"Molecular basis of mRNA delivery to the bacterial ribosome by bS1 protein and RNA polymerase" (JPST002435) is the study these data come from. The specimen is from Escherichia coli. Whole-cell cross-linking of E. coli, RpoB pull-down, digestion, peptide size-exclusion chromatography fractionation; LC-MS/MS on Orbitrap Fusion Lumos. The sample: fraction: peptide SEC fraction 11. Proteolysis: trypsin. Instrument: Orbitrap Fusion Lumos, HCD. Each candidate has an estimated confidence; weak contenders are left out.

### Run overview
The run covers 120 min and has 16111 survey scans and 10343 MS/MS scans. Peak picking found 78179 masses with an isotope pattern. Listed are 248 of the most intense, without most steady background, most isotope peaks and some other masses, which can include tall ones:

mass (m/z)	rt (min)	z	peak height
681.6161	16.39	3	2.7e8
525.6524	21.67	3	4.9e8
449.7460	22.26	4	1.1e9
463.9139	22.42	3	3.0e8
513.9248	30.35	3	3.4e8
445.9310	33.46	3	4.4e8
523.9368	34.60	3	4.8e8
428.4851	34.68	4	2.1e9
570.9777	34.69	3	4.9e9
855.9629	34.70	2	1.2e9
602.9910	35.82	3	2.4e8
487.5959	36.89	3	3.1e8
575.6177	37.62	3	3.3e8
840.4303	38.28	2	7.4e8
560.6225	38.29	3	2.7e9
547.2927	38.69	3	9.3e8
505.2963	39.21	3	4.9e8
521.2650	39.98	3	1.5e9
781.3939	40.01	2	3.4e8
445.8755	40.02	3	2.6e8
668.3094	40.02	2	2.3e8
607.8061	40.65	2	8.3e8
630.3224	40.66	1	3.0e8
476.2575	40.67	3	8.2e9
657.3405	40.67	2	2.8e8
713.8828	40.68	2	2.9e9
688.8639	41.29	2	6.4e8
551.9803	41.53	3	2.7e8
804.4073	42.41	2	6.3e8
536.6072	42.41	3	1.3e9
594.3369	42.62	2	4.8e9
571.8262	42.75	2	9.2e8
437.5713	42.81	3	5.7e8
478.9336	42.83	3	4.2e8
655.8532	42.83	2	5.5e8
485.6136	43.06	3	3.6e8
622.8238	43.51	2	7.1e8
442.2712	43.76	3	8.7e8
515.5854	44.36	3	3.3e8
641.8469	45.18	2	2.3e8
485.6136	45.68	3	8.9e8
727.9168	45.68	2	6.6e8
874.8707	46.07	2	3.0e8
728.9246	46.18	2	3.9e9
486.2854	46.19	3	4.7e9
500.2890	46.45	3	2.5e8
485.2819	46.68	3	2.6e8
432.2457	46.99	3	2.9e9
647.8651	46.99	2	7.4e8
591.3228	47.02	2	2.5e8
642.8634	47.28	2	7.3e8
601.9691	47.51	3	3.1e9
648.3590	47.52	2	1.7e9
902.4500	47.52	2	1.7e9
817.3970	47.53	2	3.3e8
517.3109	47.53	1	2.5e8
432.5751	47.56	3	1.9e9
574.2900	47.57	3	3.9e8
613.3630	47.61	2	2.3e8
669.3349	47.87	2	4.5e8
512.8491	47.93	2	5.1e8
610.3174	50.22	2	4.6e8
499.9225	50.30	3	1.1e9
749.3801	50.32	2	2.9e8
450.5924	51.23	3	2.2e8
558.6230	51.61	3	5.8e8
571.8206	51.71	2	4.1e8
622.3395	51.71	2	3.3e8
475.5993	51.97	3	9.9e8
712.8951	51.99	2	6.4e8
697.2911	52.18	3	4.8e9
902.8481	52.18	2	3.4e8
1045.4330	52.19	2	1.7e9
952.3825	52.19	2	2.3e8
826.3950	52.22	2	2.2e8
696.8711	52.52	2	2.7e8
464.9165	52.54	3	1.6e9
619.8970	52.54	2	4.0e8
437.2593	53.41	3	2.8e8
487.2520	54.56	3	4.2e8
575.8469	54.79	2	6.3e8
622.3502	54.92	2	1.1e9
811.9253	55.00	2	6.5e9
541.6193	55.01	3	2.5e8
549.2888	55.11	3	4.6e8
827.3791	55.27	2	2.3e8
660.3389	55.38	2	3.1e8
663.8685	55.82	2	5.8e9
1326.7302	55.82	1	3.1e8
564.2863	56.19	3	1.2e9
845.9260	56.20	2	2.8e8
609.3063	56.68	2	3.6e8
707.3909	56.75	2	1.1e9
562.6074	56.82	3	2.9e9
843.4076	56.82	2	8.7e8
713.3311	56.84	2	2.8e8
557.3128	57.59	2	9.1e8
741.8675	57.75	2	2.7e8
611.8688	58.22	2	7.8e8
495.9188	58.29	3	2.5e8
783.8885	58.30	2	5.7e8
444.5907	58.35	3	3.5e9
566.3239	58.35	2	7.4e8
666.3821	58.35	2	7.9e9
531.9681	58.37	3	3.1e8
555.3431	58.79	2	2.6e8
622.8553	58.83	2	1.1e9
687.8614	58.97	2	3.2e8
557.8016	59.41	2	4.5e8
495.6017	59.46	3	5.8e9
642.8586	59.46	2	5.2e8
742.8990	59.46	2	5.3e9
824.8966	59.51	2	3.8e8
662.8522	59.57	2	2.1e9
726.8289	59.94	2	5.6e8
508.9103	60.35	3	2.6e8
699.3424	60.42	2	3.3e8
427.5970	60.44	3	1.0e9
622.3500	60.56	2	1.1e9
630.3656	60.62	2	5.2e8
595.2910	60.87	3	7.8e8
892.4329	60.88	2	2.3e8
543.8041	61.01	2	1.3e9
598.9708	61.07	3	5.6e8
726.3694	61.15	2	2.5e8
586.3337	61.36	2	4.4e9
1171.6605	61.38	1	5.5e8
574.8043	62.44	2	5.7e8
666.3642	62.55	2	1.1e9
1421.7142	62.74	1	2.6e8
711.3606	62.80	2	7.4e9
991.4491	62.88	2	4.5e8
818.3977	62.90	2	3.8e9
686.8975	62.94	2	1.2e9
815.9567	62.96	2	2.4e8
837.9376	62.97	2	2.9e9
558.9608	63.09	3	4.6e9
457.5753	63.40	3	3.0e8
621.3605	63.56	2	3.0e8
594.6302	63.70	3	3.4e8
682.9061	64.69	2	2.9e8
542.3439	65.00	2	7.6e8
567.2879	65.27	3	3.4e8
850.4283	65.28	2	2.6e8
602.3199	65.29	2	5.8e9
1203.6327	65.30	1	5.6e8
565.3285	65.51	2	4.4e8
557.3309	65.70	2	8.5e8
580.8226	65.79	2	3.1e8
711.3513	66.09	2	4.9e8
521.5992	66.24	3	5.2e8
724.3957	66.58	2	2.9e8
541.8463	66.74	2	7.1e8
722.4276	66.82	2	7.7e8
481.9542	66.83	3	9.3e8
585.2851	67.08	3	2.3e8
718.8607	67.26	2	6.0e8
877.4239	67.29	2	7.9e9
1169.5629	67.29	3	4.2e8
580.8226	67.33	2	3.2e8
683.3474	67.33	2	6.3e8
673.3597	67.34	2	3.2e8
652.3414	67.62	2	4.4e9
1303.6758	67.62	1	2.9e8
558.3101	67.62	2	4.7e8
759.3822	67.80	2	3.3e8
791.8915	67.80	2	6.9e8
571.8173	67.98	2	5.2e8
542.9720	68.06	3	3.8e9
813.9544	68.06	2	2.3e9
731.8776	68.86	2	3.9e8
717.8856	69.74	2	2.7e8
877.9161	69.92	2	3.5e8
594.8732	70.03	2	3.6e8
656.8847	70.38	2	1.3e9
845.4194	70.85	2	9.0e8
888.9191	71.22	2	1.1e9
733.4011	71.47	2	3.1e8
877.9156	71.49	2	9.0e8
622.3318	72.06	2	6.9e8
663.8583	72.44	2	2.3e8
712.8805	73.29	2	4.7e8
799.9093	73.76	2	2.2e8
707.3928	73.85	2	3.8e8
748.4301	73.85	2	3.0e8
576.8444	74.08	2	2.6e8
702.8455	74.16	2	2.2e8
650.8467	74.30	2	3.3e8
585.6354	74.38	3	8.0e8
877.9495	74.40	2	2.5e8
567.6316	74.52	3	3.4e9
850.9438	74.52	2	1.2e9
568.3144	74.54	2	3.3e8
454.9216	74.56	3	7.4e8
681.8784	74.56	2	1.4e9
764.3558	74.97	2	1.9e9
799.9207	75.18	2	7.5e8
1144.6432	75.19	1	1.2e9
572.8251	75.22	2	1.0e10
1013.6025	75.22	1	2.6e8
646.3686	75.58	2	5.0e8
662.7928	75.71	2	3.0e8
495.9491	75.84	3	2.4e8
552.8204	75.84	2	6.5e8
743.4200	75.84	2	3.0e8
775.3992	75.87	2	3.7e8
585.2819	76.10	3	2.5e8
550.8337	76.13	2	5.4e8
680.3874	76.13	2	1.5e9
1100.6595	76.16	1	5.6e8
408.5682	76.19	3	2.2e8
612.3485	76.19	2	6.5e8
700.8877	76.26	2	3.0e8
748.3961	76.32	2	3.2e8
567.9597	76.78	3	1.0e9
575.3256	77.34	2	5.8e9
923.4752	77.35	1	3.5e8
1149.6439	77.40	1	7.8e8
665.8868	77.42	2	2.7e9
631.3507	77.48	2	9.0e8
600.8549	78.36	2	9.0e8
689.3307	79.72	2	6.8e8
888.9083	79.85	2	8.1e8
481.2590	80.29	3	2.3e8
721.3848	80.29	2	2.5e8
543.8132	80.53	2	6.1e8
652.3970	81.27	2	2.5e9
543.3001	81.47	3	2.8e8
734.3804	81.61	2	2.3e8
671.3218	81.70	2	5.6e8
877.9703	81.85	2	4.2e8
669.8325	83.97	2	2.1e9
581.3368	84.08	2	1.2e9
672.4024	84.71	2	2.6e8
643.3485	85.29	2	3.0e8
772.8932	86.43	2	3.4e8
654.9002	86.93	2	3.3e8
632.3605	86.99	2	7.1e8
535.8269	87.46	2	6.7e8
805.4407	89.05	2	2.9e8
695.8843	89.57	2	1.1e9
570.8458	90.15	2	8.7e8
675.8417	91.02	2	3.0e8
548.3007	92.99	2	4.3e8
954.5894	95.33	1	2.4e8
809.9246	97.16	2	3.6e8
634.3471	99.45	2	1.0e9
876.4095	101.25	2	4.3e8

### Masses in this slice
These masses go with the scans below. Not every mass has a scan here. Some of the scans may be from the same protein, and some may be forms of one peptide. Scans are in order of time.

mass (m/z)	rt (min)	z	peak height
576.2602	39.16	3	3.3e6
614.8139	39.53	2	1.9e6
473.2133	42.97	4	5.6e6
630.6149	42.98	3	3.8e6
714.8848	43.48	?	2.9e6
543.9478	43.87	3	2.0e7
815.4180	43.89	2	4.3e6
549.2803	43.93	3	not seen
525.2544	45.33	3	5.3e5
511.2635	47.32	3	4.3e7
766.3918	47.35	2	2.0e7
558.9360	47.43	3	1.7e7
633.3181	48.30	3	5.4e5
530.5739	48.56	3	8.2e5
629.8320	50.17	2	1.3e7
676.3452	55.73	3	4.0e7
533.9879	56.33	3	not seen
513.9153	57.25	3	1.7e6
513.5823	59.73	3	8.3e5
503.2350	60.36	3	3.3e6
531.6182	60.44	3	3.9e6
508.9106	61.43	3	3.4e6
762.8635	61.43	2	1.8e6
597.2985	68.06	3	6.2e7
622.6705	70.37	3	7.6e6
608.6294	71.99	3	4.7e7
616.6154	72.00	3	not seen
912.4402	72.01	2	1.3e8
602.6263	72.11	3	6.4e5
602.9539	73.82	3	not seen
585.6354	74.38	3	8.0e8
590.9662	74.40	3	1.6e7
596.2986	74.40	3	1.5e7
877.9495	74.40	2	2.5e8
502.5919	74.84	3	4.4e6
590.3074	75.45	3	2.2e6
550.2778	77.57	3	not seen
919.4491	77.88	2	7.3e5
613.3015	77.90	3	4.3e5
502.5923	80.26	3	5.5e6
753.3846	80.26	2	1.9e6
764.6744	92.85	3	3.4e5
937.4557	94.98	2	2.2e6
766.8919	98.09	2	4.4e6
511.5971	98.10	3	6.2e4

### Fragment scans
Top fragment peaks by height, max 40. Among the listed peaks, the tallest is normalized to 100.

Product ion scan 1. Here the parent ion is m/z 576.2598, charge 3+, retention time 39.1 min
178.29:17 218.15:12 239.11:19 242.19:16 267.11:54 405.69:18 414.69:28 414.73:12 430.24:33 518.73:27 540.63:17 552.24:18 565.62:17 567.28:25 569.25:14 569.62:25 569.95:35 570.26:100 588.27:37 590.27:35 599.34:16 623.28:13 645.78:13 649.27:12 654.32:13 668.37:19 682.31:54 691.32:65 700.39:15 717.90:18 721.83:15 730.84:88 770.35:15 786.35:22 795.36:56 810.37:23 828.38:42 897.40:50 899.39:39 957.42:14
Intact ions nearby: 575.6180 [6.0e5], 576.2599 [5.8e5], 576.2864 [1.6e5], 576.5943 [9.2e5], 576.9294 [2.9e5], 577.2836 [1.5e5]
Assignment: HEGLDAFEHTC(+57.02)PTGR
Estimated confidence: almost certain
From: RNA polymerase-associated protein RapA (rapA, P60241)
Ions assigned: a2 (239.11), b2 (267.11), y7-18^2 (405.69), y7^2 (414.69), y4 (430.24), b9^2 (518.73), b5 (552.24), b10^2 (569.25), precursor-18^3 (570.26), y10^2 (588.27), y5 (590.27), b6 (623.28), y11^2 (645.78), b11^2 (649.27), y6 (691.32), y13-18^2 (721.83), y13^2 (730.84), b7 (770.35), y14-18^2 (786.35), y14^2 (795.36), y7-18 (810.37), y7 (828.38), b8 (899.39), y8 (957.42)

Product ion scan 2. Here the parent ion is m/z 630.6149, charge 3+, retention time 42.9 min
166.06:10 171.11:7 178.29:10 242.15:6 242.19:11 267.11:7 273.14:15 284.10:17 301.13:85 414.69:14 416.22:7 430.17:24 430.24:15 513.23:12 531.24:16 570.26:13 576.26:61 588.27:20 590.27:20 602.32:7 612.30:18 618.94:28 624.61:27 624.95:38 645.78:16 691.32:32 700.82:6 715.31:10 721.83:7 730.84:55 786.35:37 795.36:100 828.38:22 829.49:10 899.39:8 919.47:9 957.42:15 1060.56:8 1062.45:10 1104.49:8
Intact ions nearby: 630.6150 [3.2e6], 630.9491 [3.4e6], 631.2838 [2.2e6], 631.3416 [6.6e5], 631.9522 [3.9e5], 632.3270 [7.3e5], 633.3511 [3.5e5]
Against scan 1, the neutral mass is about 163.07 Da heavier. The peaks in common include that scan's y6, y7, y7^2, y8, y10^2, y11^2, y13^2 and y14^2. Shifted by that mass: that scan's b2 to 430.17 (b3 here), b5 to 715.31 (b6 here), b6 to 786.35 (b7 here), b8 to 1062.45 (b9 here).
Assignment: YHEGLDAFEHTC(+57.02)PTGR
Estimated confidence: almost certain
From: RNA polymerase-associated protein RapA (rapA, P60241)
Ions assigned: internal GL (171.11), internal HE (267.11), a2 (273.14), b2 (301.13), y7^2 (414.69), b3 (430.17), y4 (430.24), y15^3 (576.26), y10^2 (588.27), y5 (590.27), precursor-18^3 (624.61), precursor-17^3 (624.95), y11^2 (645.78), y6 (691.32), b6 (715.31), y13-18^2 (721.83), y13^2 (730.84), b7 (786.35), y14^2 (795.36), y7 (828.38), y8 (957.42), b9 (1062.45), y9 (1104.49)

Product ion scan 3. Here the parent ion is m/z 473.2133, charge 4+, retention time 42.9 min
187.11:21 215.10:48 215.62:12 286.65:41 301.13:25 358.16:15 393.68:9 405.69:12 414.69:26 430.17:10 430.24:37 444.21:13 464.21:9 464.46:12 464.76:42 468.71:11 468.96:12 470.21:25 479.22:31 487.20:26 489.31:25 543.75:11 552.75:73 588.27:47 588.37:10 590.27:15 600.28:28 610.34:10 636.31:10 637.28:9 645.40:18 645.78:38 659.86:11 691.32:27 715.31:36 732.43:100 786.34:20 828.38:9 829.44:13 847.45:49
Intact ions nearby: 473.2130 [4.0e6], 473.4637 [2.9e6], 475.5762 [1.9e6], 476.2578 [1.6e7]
Same neutral mass as scan 2, in a different charge state and at about the same time. The peaks in common include that scan's b7, y4, y5, y6, y7, y7^2, y10^2 and y11^2.
Assignment: YHEGLDAFEHTC(+57.02)PTGR
Estimated confidence: almost certain
From: RNA polymerase-associated protein RapA (rapA, P60241)
Ions assigned: y4^2 (215.62), b2 (301.13), b6^2 (358.16), b7^2 (393.68), y7-18^2 (405.69), y7^2 (414.69), b3 (430.17), y4 (430.24), precursor-18^4 (468.71), precursor-17^4 (468.96), y8-18^2 (470.21), y8^2 (479.22), b4 (487.20), y9-18^2 (543.75), y9^2 (552.75), y10^2 (588.27), y5 (590.27), b5 (600.28), y11^2 (645.78), y6 (691.32), b6 (715.31), b7 (786.34), y7 (828.38)

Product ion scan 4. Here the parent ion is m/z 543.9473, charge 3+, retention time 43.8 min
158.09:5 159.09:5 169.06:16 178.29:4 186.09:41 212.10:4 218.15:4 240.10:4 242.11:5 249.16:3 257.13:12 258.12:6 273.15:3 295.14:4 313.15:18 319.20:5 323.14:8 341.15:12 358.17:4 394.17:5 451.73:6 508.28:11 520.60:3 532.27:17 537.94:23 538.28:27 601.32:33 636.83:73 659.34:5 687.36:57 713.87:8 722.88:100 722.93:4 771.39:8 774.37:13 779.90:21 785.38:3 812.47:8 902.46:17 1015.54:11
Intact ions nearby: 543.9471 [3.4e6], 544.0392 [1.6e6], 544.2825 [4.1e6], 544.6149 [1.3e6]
Assignment: ANATAWLKDNPETAK
Estimated confidence: almost certain
From: Protein RecA (recA, P0A7G8)
Ions assigned: a2 (158.09), immonium W (159.09), b2-17 (169.06), b2 (186.09), internal NP (212.10), y2 (218.15), b3-17 (240.10), b3 (257.13), internal AW (258.12), y5^2 (273.15), y3 (319.20), b4-17 (341.15), b4 (358.17), y8^2 (451.73), y9^2 (508.28), precursor-18^3 (537.94), precursor-17^3 (538.28), y10^2 (601.32), y11^2 (636.83), y6 (659.34), y12^2 (687.36), y13-18^2 (713.87), y13^2 (722.88), y14-17^2 (771.39), y7 (774.37), y14^2 (779.90), y8 (902.46), y9 (1015.54)

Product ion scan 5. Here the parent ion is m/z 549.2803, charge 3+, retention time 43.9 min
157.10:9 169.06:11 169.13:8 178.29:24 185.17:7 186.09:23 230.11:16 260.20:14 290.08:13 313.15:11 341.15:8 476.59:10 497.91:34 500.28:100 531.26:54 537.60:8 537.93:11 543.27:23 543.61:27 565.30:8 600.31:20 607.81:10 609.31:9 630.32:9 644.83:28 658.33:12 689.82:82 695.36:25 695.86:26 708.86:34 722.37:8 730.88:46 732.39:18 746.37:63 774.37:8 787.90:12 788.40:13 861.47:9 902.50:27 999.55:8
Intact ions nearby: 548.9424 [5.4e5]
Assignment: ANATAW(+15.99)LKDNPETAK
Estimated confidence: less likely
From: Protein RecA (recA, P0A7G8), if the peptide is right
Ions assigned: b2-17 (169.06), b2 (186.09), b4-17 (341.15), precursor-18^3 (543.27), precursor-17^3 (543.61), y10-18^2 (600.31), y10^2 (609.31), y11^2 (644.83), y12^2 (695.36), y12^2 M+1 (695.86), y13^2 (730.88), y7 (774.37), y14^2 (787.90), y14^2 M+1 (788.40)

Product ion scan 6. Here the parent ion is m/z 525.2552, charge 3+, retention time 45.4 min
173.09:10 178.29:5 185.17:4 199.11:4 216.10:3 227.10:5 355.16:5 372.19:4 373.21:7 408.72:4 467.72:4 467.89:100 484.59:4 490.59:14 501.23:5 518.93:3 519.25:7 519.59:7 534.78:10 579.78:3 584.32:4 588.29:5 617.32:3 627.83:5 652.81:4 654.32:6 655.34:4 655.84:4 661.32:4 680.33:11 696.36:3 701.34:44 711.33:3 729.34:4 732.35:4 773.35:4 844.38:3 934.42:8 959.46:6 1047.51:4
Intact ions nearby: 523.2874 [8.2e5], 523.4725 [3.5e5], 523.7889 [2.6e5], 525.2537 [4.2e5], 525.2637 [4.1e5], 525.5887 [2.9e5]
Assignment: ATPEQLGMESHFAR
Estimated confidence: highly likely
From: RNA polymerase-associated protein RapA (rapA, P60241)
Ions assigned: b2 (173.09), internal PEQ (355.16), y8^2 (467.72), y12^3 (467.89), precursor-18^3 (519.25), precursor-18^3 M+1 (519.59), y10-17^2 (579.78), y10^2 (588.29), y5 (617.32), y11^2 (652.81), b7-17 (680.33), y12^2 (701.34), y8 (934.42), y9 (1047.51)

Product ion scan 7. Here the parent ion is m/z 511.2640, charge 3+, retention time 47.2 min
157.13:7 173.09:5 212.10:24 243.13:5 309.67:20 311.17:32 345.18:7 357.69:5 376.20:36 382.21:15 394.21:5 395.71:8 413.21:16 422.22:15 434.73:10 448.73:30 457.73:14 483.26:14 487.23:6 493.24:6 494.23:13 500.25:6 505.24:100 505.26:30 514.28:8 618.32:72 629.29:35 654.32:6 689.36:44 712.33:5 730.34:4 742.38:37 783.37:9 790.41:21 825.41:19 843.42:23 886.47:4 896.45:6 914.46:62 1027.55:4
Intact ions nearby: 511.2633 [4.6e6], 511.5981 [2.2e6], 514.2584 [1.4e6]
Assignment: IRDDELTAIESNR
Estimated confidence: almost certain
From: RNA polymerase-associated protein RapA (rapA, P60241)
Ions assigned: internal TA (173.09), internal EL (243.13), y5^2 (309.67), y6^2 (345.18), y3 (376.20), y7^2 (395.71), b7-18^2 (413.21), b7^2 (422.22), b8-18^2 (448.73), b8^2 (457.73), y4-18 (487.23), b4 (500.25), y4 (505.24), precursor-18^3 (505.26), b9^2 (514.28), y5 (618.32), b5 (629.29), y6 (689.36), b6 (742.38), y7 (790.41), b7-18 (825.41), b7 (843.42), y8-17 (886.47), b8-18 (896.45), b8 (914.46), b9 (1027.55)

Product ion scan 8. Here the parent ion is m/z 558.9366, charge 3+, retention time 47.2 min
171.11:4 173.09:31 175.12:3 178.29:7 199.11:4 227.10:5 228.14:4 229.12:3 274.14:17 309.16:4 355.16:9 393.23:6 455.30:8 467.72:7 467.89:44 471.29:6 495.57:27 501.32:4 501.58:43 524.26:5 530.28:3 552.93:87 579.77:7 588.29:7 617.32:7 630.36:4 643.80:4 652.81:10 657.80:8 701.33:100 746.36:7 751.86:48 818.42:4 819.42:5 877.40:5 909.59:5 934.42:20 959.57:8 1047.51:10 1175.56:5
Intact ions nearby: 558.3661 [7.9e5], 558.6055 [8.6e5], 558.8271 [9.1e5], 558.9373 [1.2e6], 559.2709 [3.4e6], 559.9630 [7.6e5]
Compared with scan 6, this peptide measures about 101.04 Da heavier. Shared peaks include scan 6's y5, y8, y8^2, y9, y10^2, y11^2, y12^2 and y12^3. Shifted by that mass: scan 6's b2 to 274.14 (b3 here).
Assignment: TATPEQLGMESHFAR
Estimated confidence: almost certain
From: RNA polymerase-associated protein RapA (rapA, P60241)
Ions assigned: internal LG (171.11), b2 (173.09), y1 (175.12), internal TP (199.11), internal PE (227.10), b3 (274.14), y5^2 (309.16), internal PEQ (355.16), y3 (393.23), y8^2 (467.72), y12^3 (467.89), y13^3 (501.58), y9^2 (524.26), y4 (530.28), precursor-18^3 (552.93), y10-17^2 (579.77), y10^2 (588.29), y5 (617.32), y11-18^2 (643.80), y11^2 (652.81), y12^2 (701.33), y6 (746.36), y13^2 (751.86), y7 (877.40), y8 (934.42), y9 (1047.51), y10 (1175.56)

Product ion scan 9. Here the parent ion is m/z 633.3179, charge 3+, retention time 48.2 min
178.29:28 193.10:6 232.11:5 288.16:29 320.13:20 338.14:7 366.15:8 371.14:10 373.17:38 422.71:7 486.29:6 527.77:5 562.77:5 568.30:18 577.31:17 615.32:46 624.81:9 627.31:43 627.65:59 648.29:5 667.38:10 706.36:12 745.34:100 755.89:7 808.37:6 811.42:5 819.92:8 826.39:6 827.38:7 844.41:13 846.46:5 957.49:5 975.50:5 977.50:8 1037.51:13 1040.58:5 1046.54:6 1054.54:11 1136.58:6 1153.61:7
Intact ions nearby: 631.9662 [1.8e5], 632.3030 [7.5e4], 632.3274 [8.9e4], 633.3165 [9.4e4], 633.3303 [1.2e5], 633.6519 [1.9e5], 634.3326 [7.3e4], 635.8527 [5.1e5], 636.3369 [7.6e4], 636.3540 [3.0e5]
Assignment: QMQVGGKDPLVPE(+14.02)ENDK
Estimated confidence: less likely
Lower-ranked matches: QMQVGGKDPLVPEE(+14.02)NDK - less likely; QMQVGGKDPLVPEEND(+14.02)K - less likely
From: DNA-directed RNA polymerase subunit omega (rpoZ, P0A802)
Ions assigned for the first candidate: a2 (232.11), b3-17 (371.14), y6^2 (373.17), b8^2 (422.71), b10^2 (527.77), b11-18^2 (568.30), b11^2 (577.31), precursor-18^3 (627.31), precursor-18^3 M+1 (627.65), y5 (648.29), y13^2 (706.36), y6 (745.34), y14^2 (755.89), y15-17^2 (811.42), y15^2 (819.92), b8-18 (826.39), b8-17 (827.38), b8 (844.41), y8 (957.49), b10-17 (1037.51), b10 (1054.54), b11-17 (1136.58), b11 (1153.61)

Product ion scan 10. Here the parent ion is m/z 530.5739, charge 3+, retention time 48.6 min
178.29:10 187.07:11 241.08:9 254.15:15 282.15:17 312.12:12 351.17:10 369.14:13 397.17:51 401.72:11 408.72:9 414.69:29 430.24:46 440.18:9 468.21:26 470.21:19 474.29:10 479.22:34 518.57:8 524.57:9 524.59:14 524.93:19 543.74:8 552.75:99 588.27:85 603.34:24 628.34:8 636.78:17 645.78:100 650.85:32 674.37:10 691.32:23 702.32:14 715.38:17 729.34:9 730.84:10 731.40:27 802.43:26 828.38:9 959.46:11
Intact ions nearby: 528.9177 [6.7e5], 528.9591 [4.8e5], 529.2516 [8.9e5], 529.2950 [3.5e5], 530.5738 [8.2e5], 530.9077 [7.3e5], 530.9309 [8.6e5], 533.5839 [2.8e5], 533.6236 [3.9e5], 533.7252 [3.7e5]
Compared with scan 1, the neutral mass is about 137.06 Da lighter. Recurring here: scan 1's y4, y6, y7, y7^2, y10^2, y11^2 and y13^2.
Assignment: EGLDAFEHTC(+57.02)PTGR
Estimated confidence: almost certain
From: RNA polymerase-associated protein RapA (rapA, P60241)
Ions assigned: b2 (187.07), b3-18 (282.15), b4-18 (397.17), y7^2 (414.69), y4 (430.24), b5-18 (468.21), y8-18^2 (470.21), y8^2 (479.22), precursor-18^3 (524.57), y9-18^2 (543.74), y9^2 (552.75), y10^2 (588.27), y11-18^2 (636.78), y11^2 (645.78), y6 (691.32), y12^2 (702.32), y13^2 (730.84), y7 (828.38)

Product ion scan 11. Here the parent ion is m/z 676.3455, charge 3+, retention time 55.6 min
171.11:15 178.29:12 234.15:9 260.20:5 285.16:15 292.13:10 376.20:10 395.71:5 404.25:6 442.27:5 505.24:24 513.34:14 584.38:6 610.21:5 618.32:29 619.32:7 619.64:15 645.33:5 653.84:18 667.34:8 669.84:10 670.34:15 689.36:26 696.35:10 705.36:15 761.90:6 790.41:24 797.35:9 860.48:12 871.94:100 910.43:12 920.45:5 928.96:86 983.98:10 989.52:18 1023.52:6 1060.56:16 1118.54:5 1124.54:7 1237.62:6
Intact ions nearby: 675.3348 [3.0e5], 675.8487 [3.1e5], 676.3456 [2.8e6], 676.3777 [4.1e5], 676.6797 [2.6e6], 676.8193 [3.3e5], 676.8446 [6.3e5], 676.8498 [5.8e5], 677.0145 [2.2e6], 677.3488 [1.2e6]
Compared with scan 7, this peptide measures about 495.24 Da heavier. The peaks in common include scan 7's y3, y4, y5, y6, y7 and y7^2. Moved by the same mass, divided by the ion's charge: that scan's b5 to 1124.54 (b10 here), b6 to 1237.62 (b11 here), b7^2 to 669.84 (b12^2 here), b8^2 to 705.36 (b13^2 here), b9^2 to 761.90 (b14^2 here).
Assignment: AVNPNIRDDELTAIESNR
Estimated confidence: highly likely
From: RNA polymerase-associated protein RapA (rapA, P60241)
Ions assigned: b2 (171.11), b3 (285.16), y3 (376.20), y7^2 (395.71), y4 (505.24), y5 (618.32), b11^2 (619.32), y16^3 (619.64), b12^2 (669.84), precursor-18^3 (670.34), y6 (689.36), b13-18^2 (696.35), b13^2 (705.36), b14^2 (761.90), y7 (790.41), y15^2 (871.94), y16-17^2 (920.45), y16^2 (928.96), b10 (1124.54), b11 (1237.62)

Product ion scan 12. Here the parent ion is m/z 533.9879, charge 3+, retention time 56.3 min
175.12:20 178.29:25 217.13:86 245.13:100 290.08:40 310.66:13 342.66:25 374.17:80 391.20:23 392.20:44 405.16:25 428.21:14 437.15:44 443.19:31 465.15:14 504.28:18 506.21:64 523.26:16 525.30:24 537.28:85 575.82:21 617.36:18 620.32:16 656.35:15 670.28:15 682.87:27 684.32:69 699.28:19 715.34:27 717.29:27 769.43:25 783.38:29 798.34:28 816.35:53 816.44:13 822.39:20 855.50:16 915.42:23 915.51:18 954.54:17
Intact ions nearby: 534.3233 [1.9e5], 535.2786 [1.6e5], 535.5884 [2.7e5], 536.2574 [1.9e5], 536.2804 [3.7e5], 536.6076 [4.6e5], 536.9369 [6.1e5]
Assignment: IGNRFDLVLVAARR
Estimated confidence: about even
From: DNA-directed RNA polymerase subunit omega (rpoZ, P0A802), if the peptide is right
Ions assigned: y1 (175.12), b7 (816.44), b8 (915.51)

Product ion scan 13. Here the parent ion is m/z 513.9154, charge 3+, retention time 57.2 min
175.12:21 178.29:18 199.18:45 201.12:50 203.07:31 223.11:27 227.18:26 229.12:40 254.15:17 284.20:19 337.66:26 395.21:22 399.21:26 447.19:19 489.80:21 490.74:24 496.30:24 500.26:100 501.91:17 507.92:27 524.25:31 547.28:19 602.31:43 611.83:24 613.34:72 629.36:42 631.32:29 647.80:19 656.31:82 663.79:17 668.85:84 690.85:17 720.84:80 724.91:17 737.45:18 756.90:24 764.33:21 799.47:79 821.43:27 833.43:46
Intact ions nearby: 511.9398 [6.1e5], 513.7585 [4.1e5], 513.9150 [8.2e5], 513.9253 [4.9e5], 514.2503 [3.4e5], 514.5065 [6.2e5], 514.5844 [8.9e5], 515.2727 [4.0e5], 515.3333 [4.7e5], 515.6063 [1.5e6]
Assignment: VEW(+31.99)LM(+15.99)GYLTSHR
Estimated confidence: highly likely
From: RNA polymerase-associated protein RapA (rapA, P60241)
Ions assigned: y1 (175.12), a2 (201.12), b2 (229.12), y3 (399.21), b3 (447.19), y8^2 (490.74), y4 (500.26), y9^2 (547.28), y5 (613.34), y10-17^2 (647.80), y10^2 (656.31), y11^2 (720.84), b6 (764.33), y7 (833.43)

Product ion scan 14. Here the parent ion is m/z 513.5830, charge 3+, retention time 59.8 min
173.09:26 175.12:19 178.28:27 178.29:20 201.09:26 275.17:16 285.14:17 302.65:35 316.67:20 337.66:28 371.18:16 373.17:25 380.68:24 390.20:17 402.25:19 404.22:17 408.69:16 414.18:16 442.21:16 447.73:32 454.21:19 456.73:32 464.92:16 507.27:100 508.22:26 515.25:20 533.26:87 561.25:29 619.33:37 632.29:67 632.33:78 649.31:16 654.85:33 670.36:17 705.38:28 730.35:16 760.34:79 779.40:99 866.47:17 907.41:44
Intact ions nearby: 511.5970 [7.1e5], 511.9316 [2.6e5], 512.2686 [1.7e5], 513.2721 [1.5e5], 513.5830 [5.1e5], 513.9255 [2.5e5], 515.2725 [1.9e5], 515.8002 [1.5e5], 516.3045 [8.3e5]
Assignment: unassigned

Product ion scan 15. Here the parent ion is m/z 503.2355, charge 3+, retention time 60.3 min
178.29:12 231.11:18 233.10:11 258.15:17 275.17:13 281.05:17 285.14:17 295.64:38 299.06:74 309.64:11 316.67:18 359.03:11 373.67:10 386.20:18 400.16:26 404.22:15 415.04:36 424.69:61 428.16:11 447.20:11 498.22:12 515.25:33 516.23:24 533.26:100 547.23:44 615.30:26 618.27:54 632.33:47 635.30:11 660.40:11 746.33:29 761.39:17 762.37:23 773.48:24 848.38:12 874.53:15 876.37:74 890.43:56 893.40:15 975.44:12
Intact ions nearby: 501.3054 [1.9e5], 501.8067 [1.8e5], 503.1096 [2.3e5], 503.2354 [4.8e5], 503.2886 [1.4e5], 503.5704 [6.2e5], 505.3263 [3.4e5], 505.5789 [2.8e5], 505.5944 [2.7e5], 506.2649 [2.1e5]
Assignment: none found

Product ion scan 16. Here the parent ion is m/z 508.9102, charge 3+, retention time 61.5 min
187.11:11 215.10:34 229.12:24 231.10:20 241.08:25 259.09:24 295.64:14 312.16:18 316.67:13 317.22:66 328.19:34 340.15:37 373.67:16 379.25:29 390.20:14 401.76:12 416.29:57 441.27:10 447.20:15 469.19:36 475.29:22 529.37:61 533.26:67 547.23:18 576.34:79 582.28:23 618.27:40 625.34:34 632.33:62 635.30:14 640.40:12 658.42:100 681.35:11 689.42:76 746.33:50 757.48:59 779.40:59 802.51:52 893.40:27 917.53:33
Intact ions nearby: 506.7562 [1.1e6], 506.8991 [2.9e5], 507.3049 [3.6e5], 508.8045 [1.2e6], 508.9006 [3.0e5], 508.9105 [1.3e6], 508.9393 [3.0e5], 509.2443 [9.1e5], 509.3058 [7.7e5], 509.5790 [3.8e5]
Assignment: FHDFAQFVEEQK
Estimated confidence: highly likely
From: RNA polymerase-associated protein RapA (rapA, P60241)
Ions assigned: y5^2 (316.67), b6^2 (373.67), y6^2 (390.20), b7^2 (447.20), y4 (533.26), b4 (547.23), b5 (618.27), y5 (632.33), b6 (746.33), y6 (779.40), b7 (893.40)

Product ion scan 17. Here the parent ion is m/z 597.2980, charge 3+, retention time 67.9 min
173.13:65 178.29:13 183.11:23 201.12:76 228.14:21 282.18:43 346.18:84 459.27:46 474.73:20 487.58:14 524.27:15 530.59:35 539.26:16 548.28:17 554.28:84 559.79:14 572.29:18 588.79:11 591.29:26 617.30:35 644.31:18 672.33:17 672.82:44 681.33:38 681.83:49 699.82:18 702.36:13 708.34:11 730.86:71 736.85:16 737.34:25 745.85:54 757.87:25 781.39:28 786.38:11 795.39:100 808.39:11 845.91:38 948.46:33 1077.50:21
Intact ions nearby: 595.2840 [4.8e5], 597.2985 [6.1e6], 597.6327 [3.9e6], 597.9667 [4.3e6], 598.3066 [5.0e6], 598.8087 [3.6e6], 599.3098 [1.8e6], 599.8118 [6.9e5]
Assignment: none found

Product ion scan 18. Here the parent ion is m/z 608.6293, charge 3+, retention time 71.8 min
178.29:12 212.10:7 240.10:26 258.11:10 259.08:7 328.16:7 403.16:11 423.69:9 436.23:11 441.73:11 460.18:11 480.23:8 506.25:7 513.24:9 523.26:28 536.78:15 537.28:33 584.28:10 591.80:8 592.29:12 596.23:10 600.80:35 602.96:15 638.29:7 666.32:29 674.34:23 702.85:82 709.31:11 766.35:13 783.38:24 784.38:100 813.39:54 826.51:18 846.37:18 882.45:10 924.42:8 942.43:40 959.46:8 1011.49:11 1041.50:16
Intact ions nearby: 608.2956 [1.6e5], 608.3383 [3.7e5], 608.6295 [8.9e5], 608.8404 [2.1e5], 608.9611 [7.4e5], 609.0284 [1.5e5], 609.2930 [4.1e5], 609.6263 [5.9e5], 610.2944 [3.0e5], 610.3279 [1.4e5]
Assignment: NGNNLAAQVEFETFNR
Estimated confidence: almost certain
From: RNA polymerase-associated protein RapA (rapA, P60241)
Ions assigned: y3 (436.23), b5 (513.24), y4 (537.28), b6 (584.28), precursor-17^3 (602.96), b7-17 (638.29), y5 (666.32), b8-17 (766.35), b8 (783.38), y6 (813.39), b9 (882.45), y7-18 (924.42), y7 (942.43), b10 (1011.49), y8 (1041.50)

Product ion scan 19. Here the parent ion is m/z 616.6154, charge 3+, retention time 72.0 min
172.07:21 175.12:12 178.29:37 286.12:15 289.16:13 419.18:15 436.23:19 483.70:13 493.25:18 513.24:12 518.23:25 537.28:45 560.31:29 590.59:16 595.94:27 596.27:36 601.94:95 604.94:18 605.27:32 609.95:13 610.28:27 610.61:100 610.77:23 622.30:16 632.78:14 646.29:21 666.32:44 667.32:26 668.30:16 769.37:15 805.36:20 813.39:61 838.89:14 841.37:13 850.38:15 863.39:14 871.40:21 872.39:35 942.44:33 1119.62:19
Compared with scan 18, this peptide measures about 23.96 Da heavier. The peaks in common include scan 18's b5, y3, y4, y5 and y6.
Assignment: NGNNLAAQVEFETFNR, carrying an aluminium ion in place of three protons (+23.958 Da) at an undetermined site
Estimated confidence: highly likely
From: RNA polymerase-associated protein RapA (rapA, P60241)
Ions assigned: b2 (172.07), y1 (175.12), b3 (286.12), y2 (289.16), y3 (436.23), y7^2 (483.70), b5 (513.24), y4 (537.28), precursor-18^3 (610.61), y10^2 (632.78), y5 (666.32), y11^2 (668.30), y6 (813.39), y14^2 (838.89)

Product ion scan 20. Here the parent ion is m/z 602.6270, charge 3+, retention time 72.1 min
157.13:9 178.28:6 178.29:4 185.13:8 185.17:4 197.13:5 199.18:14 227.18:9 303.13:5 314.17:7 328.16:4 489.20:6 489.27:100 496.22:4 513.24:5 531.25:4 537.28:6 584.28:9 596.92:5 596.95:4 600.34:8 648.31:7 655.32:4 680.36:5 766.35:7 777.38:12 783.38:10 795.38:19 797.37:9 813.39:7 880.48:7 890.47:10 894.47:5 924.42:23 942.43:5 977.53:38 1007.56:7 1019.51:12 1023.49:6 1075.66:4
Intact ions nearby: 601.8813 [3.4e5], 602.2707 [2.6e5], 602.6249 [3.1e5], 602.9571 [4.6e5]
Assignment: unassigned

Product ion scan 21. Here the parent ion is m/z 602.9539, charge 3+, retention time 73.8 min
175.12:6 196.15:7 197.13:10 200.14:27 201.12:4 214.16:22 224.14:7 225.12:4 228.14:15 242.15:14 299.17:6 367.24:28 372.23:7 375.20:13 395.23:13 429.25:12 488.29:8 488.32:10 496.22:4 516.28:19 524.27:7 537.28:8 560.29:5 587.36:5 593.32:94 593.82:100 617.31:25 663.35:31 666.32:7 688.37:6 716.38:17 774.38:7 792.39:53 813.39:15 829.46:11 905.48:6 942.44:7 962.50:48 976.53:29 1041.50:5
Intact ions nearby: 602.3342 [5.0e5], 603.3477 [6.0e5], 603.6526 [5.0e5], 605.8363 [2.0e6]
Assignment: N(-17.03)GNNLAAQVEFETFNR
Estimated confidence: less likely
Lower-ranked matches: NGN(-17.03)NLAAQVEFETFNR - less likely; NGNN(-17.03)LAAQVEFETFNR - less likely
From: RNA polymerase-associated protein RapA (rapA, P60241), if the peptide is right
Ions assigned for the first candidate: y1 (175.12), b5 (496.22), y4 (537.28), y5 (666.32), y6 (813.39), y7 (942.44), y8 (1041.50)

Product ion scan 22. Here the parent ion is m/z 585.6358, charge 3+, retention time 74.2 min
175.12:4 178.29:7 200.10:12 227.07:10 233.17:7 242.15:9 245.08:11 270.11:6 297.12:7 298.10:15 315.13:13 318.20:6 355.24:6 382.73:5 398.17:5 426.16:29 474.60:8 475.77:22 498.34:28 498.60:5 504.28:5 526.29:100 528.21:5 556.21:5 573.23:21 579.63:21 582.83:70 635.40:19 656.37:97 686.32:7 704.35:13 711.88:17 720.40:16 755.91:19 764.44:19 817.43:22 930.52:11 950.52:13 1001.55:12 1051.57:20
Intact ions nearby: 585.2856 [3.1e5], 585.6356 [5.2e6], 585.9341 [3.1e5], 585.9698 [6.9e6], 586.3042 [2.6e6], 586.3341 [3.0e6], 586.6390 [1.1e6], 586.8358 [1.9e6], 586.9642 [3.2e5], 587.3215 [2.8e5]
Assignment: EDAQFITWEHPLIR
Estimated confidence: almost certain
From: RNA polymerase-associated protein RapA (rapA, P60241)
Ions assigned: y1 (175.12), internal AQ (200.10), b2-18 (227.07), b2 (245.08), b3-18 (298.10), internal DAQ (315.13), y5^2 (318.20), y6^2 (382.73), b4-18 (426.16), y7^2 (475.77), y4 (498.34), y12^3 (504.28), y8^2 (526.29), b5-18 (573.23), precursor-18^3 (579.63), y9^2 (582.83), y5 (635.40), y10^2 (656.37), b6-18 (686.32), y11-17^2 (711.88), y11^2 (720.40), y12^2 (755.91), y6 (764.44), y7 (950.52), y8 (1051.57)

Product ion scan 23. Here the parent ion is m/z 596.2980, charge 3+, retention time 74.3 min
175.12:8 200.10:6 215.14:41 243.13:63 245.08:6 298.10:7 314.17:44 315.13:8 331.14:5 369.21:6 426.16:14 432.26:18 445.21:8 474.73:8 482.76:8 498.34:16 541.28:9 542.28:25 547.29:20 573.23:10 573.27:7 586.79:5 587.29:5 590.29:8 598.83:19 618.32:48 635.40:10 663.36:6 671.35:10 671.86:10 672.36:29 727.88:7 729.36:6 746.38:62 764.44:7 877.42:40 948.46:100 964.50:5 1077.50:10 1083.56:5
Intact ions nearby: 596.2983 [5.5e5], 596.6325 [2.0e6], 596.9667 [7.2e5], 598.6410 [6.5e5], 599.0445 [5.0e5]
Relative to scan 22, this peptide measures about 31.99 Da heavier. Recurring here: that scan's b2, y1, y4, y5 and y6. Moved by the same mass, divided by the ion's charge: scan 22's y8 to 1083.56, y8^2 to 542.28, y9^2 to 598.83, y10^2 to 672.36.
Assignment: EDAQFITW(+31.99)EHPLIR
Estimated confidence: highly likely
From: RNA polymerase-associated protein RapA (rapA, P60241)
Ions assigned: y1 (175.12), b2 (245.08), b3-18 (298.10), internal DAQ (315.13), b4-18 (426.16), y7-18^2 (482.76), y4 (498.34), y8^2 (542.28), b5-18 (573.23), precursor-18^3 (590.29), y9^2 (598.83), y5 (635.40), y10-18^2 (663.36), y10^2 (672.36), y11-17^2 (727.88), y6 (764.44), y7-18 (964.50), y8 (1083.56)

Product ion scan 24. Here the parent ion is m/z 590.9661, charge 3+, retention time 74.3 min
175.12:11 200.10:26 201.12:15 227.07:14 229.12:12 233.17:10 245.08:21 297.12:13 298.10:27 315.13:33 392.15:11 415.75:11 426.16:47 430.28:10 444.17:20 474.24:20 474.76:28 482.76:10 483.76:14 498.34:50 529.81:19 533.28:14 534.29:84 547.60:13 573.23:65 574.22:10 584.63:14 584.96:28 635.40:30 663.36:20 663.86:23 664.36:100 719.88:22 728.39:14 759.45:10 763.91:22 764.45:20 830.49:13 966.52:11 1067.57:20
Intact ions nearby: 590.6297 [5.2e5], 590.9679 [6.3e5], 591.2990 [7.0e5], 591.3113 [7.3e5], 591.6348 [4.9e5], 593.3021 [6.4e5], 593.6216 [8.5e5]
Relative to scan 22, this peptide measures about 15.99 Da heavier. Recurring here: that scan's b2, y1, y4, y5 and y6. Moved by the same mass, divided by the ion's charge: that scan's y7 to 966.52, y7^2 to 483.76, y8 to 1067.57, y8^2 to 534.29, y10^2 to 664.36.
Assignment: EDAQFITW(+15.99)EHPLIR
Estimated confidence: highly likely
From: RNA polymerase-associated protein RapA (rapA, P60241)
Ions assigned: y1 (175.12), internal AQ (200.10), b2-18 (227.07), b2 (245.08), b3-18 (298.10), internal DAQ (315.13), b4-18 (426.16), b4 (444.17), y7-18^2 (474.76), y7^2 (483.76), y4 (498.34), y8^2 (534.29), b5-18 (573.23), b5-17 (574.22), precursor-18^3 (584.96), y5 (635.40), y10^2 (664.36), y11-17^2 (719.88), y11^2 (728.39), y12^2 (763.91), y6 (764.45), y7 (966.52), y8 (1067.57)

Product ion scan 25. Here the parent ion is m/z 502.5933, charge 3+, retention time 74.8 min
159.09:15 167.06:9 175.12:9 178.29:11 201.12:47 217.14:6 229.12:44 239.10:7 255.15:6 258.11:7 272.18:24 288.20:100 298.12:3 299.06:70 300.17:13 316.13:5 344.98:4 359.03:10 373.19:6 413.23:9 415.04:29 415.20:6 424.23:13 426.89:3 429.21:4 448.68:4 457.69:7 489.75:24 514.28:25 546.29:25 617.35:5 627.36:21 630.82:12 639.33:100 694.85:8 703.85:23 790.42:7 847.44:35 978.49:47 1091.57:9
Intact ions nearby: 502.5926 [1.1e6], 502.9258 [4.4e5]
Relative to scan 13, this peptide measures about 33.97 Da lighter. Shared peaks include scan 13's b2. Shifted by that mass, divided by the ion's charge: that scan's y10^2 to 639.33, y11^2 to 703.85.
Assignment: VEWLMGYLTSHR(+14.02)
Estimated confidence: about even
From: RNA polymerase-associated protein RapA (rapA, P60241), if the peptide is right
Ions assigned: immonium W (159.09), a2 (201.12), b2 (229.12), internal WL-28 (272.18), internal EW-18 (298.12), internal WL (300.17), internal EW (316.13), y3 (413.23), b3 (415.20), y7^2 (424.23), internal EWL (429.21), y8^2 (489.75), y4 (514.28), y9^2 (546.29), y5 (627.36), y10-17^2 (630.82), y10^2 (639.33), y11-18^2 (694.85), y11^2 (703.85), y6 (790.42), y7 (847.44), y8 (978.49), y9 (1091.57)

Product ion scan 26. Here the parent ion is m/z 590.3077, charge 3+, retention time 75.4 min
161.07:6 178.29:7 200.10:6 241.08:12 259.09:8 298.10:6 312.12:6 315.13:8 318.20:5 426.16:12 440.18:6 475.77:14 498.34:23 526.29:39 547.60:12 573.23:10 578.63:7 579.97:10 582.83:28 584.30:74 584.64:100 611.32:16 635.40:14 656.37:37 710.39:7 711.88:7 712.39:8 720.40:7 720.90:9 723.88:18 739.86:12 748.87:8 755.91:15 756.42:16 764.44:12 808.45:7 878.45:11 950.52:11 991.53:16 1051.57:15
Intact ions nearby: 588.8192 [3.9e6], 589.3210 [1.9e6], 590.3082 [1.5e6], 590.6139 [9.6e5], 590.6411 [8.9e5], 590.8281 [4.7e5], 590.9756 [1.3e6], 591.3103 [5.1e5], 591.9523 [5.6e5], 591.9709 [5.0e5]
Against scan 22, this peptide measures about 14.02 Da heavier. Shared peaks include scan 22's y7, y7^2, y8, y8^2, y9^2, y10^2, y11^2 and y12^2. Shifted by that mass: scan 22's b2 to 259.09.
Assignment: E(+14.02)DAQFITWEHPLIR
Estimated confidence: more likely than not
Lower-ranked matches: ED(+14.02)AQFITWEHPLIR - less likely
From: RNA polymerase-associated protein RapA (rapA, P60241)
Ions assigned for the first candidate: internal AQ (200.10), b2-18 (241.08), b2 (259.09), b3-18 (312.12), internal DAQ (315.13), y5^2 (318.20), b4-18 (440.18), y7^2 (475.77), y4 (498.34), y8^2 (526.29), y9^2 (582.83), precursor-18^3 (584.30), precursor-17^3 (584.64), y5 (635.40), y10^2 (656.37), y11-17^2 (711.88), y11-17^2 M+1 (712.39), y11^2 (720.40), y11^2 M+1 (720.90), y12^2 (755.91), y12^2 M+1 (756.42), y6 (764.44), y7 (950.52), y8 (1051.57)

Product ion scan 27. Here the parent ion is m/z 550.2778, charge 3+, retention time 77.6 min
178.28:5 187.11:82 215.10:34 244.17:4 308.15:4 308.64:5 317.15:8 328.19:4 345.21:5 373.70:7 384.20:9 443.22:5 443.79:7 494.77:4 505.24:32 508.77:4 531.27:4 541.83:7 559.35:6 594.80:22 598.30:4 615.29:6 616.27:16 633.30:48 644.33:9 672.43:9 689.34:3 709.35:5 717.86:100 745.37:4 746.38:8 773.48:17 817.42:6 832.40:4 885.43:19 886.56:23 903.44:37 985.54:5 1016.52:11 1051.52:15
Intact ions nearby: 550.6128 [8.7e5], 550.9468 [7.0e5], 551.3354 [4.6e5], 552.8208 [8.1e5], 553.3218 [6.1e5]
Assignment: DVFVHFSAIQGN(-17.03)GFK
Estimated confidence: more likely than not
From: Cold shock-like protein CspC (cspC, P0A9Y8), if the peptide is right
Ions assigned: a2 (187.11), b2 (215.10), y6-17^2 (308.64), y6^2 (317.15), y7^2 (373.70), internal FVH (384.20), b8-18^2 (443.22), y5 (505.24), b9^2 (508.77), internal FVHF (531.27), y11^2 (594.80), b5 (598.30), y6-17 (616.27), y6 (633.30), y12^2 (644.33), y13-17^2 (709.35), y13^2 (717.86), b6 (745.37), y7 (746.38), y8 (817.42), b7 (832.40), b8-18 (885.43), b8 (903.44), b9 (1016.52), y10 (1051.52)

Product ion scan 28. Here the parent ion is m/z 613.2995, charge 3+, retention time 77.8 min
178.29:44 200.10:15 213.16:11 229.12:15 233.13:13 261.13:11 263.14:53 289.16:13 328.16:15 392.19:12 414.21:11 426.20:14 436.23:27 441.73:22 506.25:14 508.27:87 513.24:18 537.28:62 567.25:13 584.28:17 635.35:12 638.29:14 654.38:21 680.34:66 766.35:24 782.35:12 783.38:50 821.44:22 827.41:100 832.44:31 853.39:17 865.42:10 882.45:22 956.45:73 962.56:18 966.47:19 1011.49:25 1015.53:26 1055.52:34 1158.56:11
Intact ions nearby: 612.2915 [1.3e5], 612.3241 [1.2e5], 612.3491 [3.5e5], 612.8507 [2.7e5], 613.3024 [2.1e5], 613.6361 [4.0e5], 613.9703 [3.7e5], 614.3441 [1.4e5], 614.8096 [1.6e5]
Relative to scan 18, this peptide measures about 14.01 Da heavier. Shared peaks include scan 18's b5, b6, b8, b9, b10, y3 and y4. Shifted by that mass: scan 18's y5 to 680.34, y6 to 827.41, y7 to 956.45, y8 to 1055.52.
Assignment: NGNNLAAQVEFE(+14.02)TFNR
Estimated confidence: highly likely
From: RNA polymerase-associated protein RapA (rapA, P60241)
Ions assigned: internal AQ (200.10), internal VE (229.12), y2 (289.16), y6^2 (414.21), y3 (436.23), b5 (513.24), y4 (537.28), b6-17 (567.25), b6 (584.28), b7-17 (638.29), y5 (680.34), b8-17 (766.35), b8 (783.38), y6 (827.41), b9-17 (865.42), b9 (882.45), y7 (956.45), b10 (1011.49), y8 (1055.52), b11 (1158.56)

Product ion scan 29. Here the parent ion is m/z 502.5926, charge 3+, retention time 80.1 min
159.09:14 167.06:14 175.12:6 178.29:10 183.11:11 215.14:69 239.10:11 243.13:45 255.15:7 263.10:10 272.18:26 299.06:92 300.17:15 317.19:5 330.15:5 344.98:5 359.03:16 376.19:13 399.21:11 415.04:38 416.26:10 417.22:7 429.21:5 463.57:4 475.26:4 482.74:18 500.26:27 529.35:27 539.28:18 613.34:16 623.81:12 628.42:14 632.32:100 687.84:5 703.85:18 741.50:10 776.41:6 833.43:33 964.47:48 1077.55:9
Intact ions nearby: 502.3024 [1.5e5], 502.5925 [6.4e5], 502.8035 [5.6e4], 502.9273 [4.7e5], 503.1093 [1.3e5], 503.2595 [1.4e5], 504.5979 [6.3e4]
Compared with scan 13, the neutral mass is about 33.97 Da lighter. The peaks in common include scan 13's y1, y3, y4, y5 and y7. Moved by the same mass, divided by the ion's charge: that scan's y11^2 to 703.85.
Assignment: VE(+14.02)WLMGYLTSHR
Estimated confidence: highly likely
From: RNA polymerase-associated protein RapA (rapA, P60241)
Ions assigned: immonium W (159.09), y1 (175.12), a2 (215.14), b2 (243.13), internal WL-28 (272.18), internal WL (300.17), internal E(+14.02)W (330.15), y3 (399.21), y7^2 (417.22), b3 (429.21), y8^2 (482.74), y4 (500.26), y9^2 (539.28), y5 (613.34), y10-17^2 (623.81), y10^2 (632.32), y11^2 (703.85), y6 (776.41), y7 (833.43), y8 (964.47), y9 (1077.55)

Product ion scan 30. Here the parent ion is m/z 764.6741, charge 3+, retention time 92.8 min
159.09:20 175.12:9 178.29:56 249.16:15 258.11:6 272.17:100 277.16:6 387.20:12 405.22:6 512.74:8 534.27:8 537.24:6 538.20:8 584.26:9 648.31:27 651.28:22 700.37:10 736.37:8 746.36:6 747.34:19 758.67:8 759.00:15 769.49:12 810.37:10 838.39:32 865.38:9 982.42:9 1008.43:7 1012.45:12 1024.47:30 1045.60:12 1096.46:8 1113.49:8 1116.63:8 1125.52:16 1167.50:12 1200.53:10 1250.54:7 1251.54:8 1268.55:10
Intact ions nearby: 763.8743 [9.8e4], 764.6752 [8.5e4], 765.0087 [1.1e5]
Assignment: IYQEFEGDNATWW(+3.99)NFDPR
Estimated confidence: highly likely
From: RNA polymerase-associated protein RapA (rapA, P60241)
Ions assigned: immonium W (159.09), y1 (175.12), a2 (249.16), internal QE (258.11), y2 (272.17), b2 (277.16), y3 (387.20), b3 (405.22), y7^2 (512.74), y4 (534.27), y5 (648.31), precursor-18^3 (758.67), precursor-17^3 (759.00), b6 (810.37), y6 (838.39), b8 (982.42), y16^2 (1008.43), y7 (1024.47), b9 (1096.46), y8 (1125.52), b10 (1167.50), b11-18 (1250.54), b11-18 M+1 (1251.54), b11 (1268.55)

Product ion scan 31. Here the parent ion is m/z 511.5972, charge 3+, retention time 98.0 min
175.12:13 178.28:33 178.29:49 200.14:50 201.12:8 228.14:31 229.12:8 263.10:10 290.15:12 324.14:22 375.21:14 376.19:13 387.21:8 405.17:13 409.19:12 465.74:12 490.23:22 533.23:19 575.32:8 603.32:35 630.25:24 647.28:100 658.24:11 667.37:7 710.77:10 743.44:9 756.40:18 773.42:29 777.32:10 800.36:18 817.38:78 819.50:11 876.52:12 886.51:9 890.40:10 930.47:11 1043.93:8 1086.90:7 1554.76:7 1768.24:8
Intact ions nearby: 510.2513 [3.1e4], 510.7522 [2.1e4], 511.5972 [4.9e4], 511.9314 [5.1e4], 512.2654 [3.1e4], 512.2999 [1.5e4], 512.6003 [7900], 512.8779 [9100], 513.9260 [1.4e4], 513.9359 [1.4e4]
Assignment: NLFDIIGINQDDR
Estimated confidence: almost certain
From: RNA polymerase-associated protein RapA (rapA, P60241)
Ions assigned: y1 (175.12), a2 (200.14), internal DI-28 (201.12), b2 (228.14), internal DI (229.12), internal FD (263.10), y2 (290.15), y5^2 (324.14), b3 (375.21), internal LFD (376.19), y3 (405.17), y7^2 (409.19), y8^2 (465.74), b4 (490.23), y4 (533.23), a5 (575.32), b5 (603.32), y5-17 (630.25), y5 (647.28), b7-17 (756.40), b7 (773.42), y7-17 (800.36), y7 (817.38), b8 (886.51), y8 (930.47)

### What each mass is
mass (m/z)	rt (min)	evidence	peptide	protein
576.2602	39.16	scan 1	HEGLDAFEHTC(+57.02)PTGR	rapA
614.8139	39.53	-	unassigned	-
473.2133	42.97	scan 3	YHEGLDAFEHTC(+57.02)PTGR	rapA
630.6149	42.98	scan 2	YHEGLDAFEHTC(+57.02)PTGR	rapA
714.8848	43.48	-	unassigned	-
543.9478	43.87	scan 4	ANATAWLKDNPETAK	recA
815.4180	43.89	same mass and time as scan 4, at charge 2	ANATAWLKDNPETAK	recA
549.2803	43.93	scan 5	ANATAW(+15.99)LKDNPETAK (only a guess)	recA, if the peptide is right
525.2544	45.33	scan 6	ATPEQLGMESHFAR	rapA
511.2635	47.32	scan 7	IRDDELTAIESNR	rapA
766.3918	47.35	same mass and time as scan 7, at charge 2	IRDDELTAIESNR	rapA
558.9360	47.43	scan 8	TATPEQLGMESHFAR	rapA
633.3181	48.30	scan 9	QMQVGGKDPLVPE(+14.02)ENDK (site uncertain)	rpoZ
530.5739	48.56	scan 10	EGLDAFEHTC(+57.02)PTGR	rapA
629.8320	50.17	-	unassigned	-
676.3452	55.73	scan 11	AVNPNIRDDELTAIESNR	rapA
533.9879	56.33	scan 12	IGNRFDLVLVAARR (uncertain)	rpoZ, if the peptide is right
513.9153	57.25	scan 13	VEW(+31.99)LM(+15.99)GYLTSHR	rapA
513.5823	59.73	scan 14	unassigned	-
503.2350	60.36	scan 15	unassigned	-
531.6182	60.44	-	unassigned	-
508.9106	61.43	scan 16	FHDFAQFVEEQK	rapA
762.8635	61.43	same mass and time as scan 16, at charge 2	FHDFAQFVEEQK	rapA
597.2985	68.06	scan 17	unassigned	-
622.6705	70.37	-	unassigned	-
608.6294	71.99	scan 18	NGNNLAAQVEFETFNR	rapA
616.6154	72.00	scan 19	NGNNLAAQVEFETFNR + an aluminium ion in place of three protons (+23.958 Da) (site open)	rapA
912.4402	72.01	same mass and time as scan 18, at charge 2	NGNNLAAQVEFETFNR	rapA
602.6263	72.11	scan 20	unassigned	-
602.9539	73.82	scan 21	N(-17.03)GNNLAAQVEFETFNR (only a guess)	rapA, if the peptide is right
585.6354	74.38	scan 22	EDAQFITWEHPLIR	rapA
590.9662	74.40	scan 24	EDAQFITW(+15.99)EHPLIR	rapA
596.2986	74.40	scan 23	EDAQFITW(+31.99)EHPLIR	rapA
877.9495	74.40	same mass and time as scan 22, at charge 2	EDAQFITWEHPLIR	rapA
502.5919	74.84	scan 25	VEWLMGYLTSHR(+14.02) (uncertain)	rapA, if the peptide is right
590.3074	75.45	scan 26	E(+14.02)DAQFITWEHPLIR (site uncertain)	rapA
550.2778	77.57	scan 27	DVFVHFSAIQGN(-17.03)GFK (uncertain)	cspC, if the peptide is right
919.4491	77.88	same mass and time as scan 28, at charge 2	NGNNLAAQVEFE(+14.02)TFNR	rapA
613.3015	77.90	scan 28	NGNNLAAQVEFE(+14.02)TFNR	rapA
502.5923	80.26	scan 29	VE(+14.02)WLMGYLTSHR	rapA
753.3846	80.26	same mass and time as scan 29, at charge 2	VE(+14.02)WLMGYLTSHR	rapA
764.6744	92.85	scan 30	IYQEFEGDNATWW(+3.99)NFDPR	rapA
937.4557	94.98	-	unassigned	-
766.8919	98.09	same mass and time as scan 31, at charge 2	NLFDIIGINQDDR	rapA
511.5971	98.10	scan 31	NLFDIIGINQDDR	rapA

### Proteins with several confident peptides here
- Scans 1, 2, 3, 6, 7, 8, 10, 11, 13, 16, 18, 19, 22, 23, 24, 26, 28, 29, 30 and 31: 13 peptides of RNA polymerase-associated protein RapA (rapA, P60241). These scans cover residues 313-327, 336-347, 473-502, 625-640, 721-733, 772-785, 848-863 and 926-943 of its 968 residues. Scans 21 and 25 may belong here too.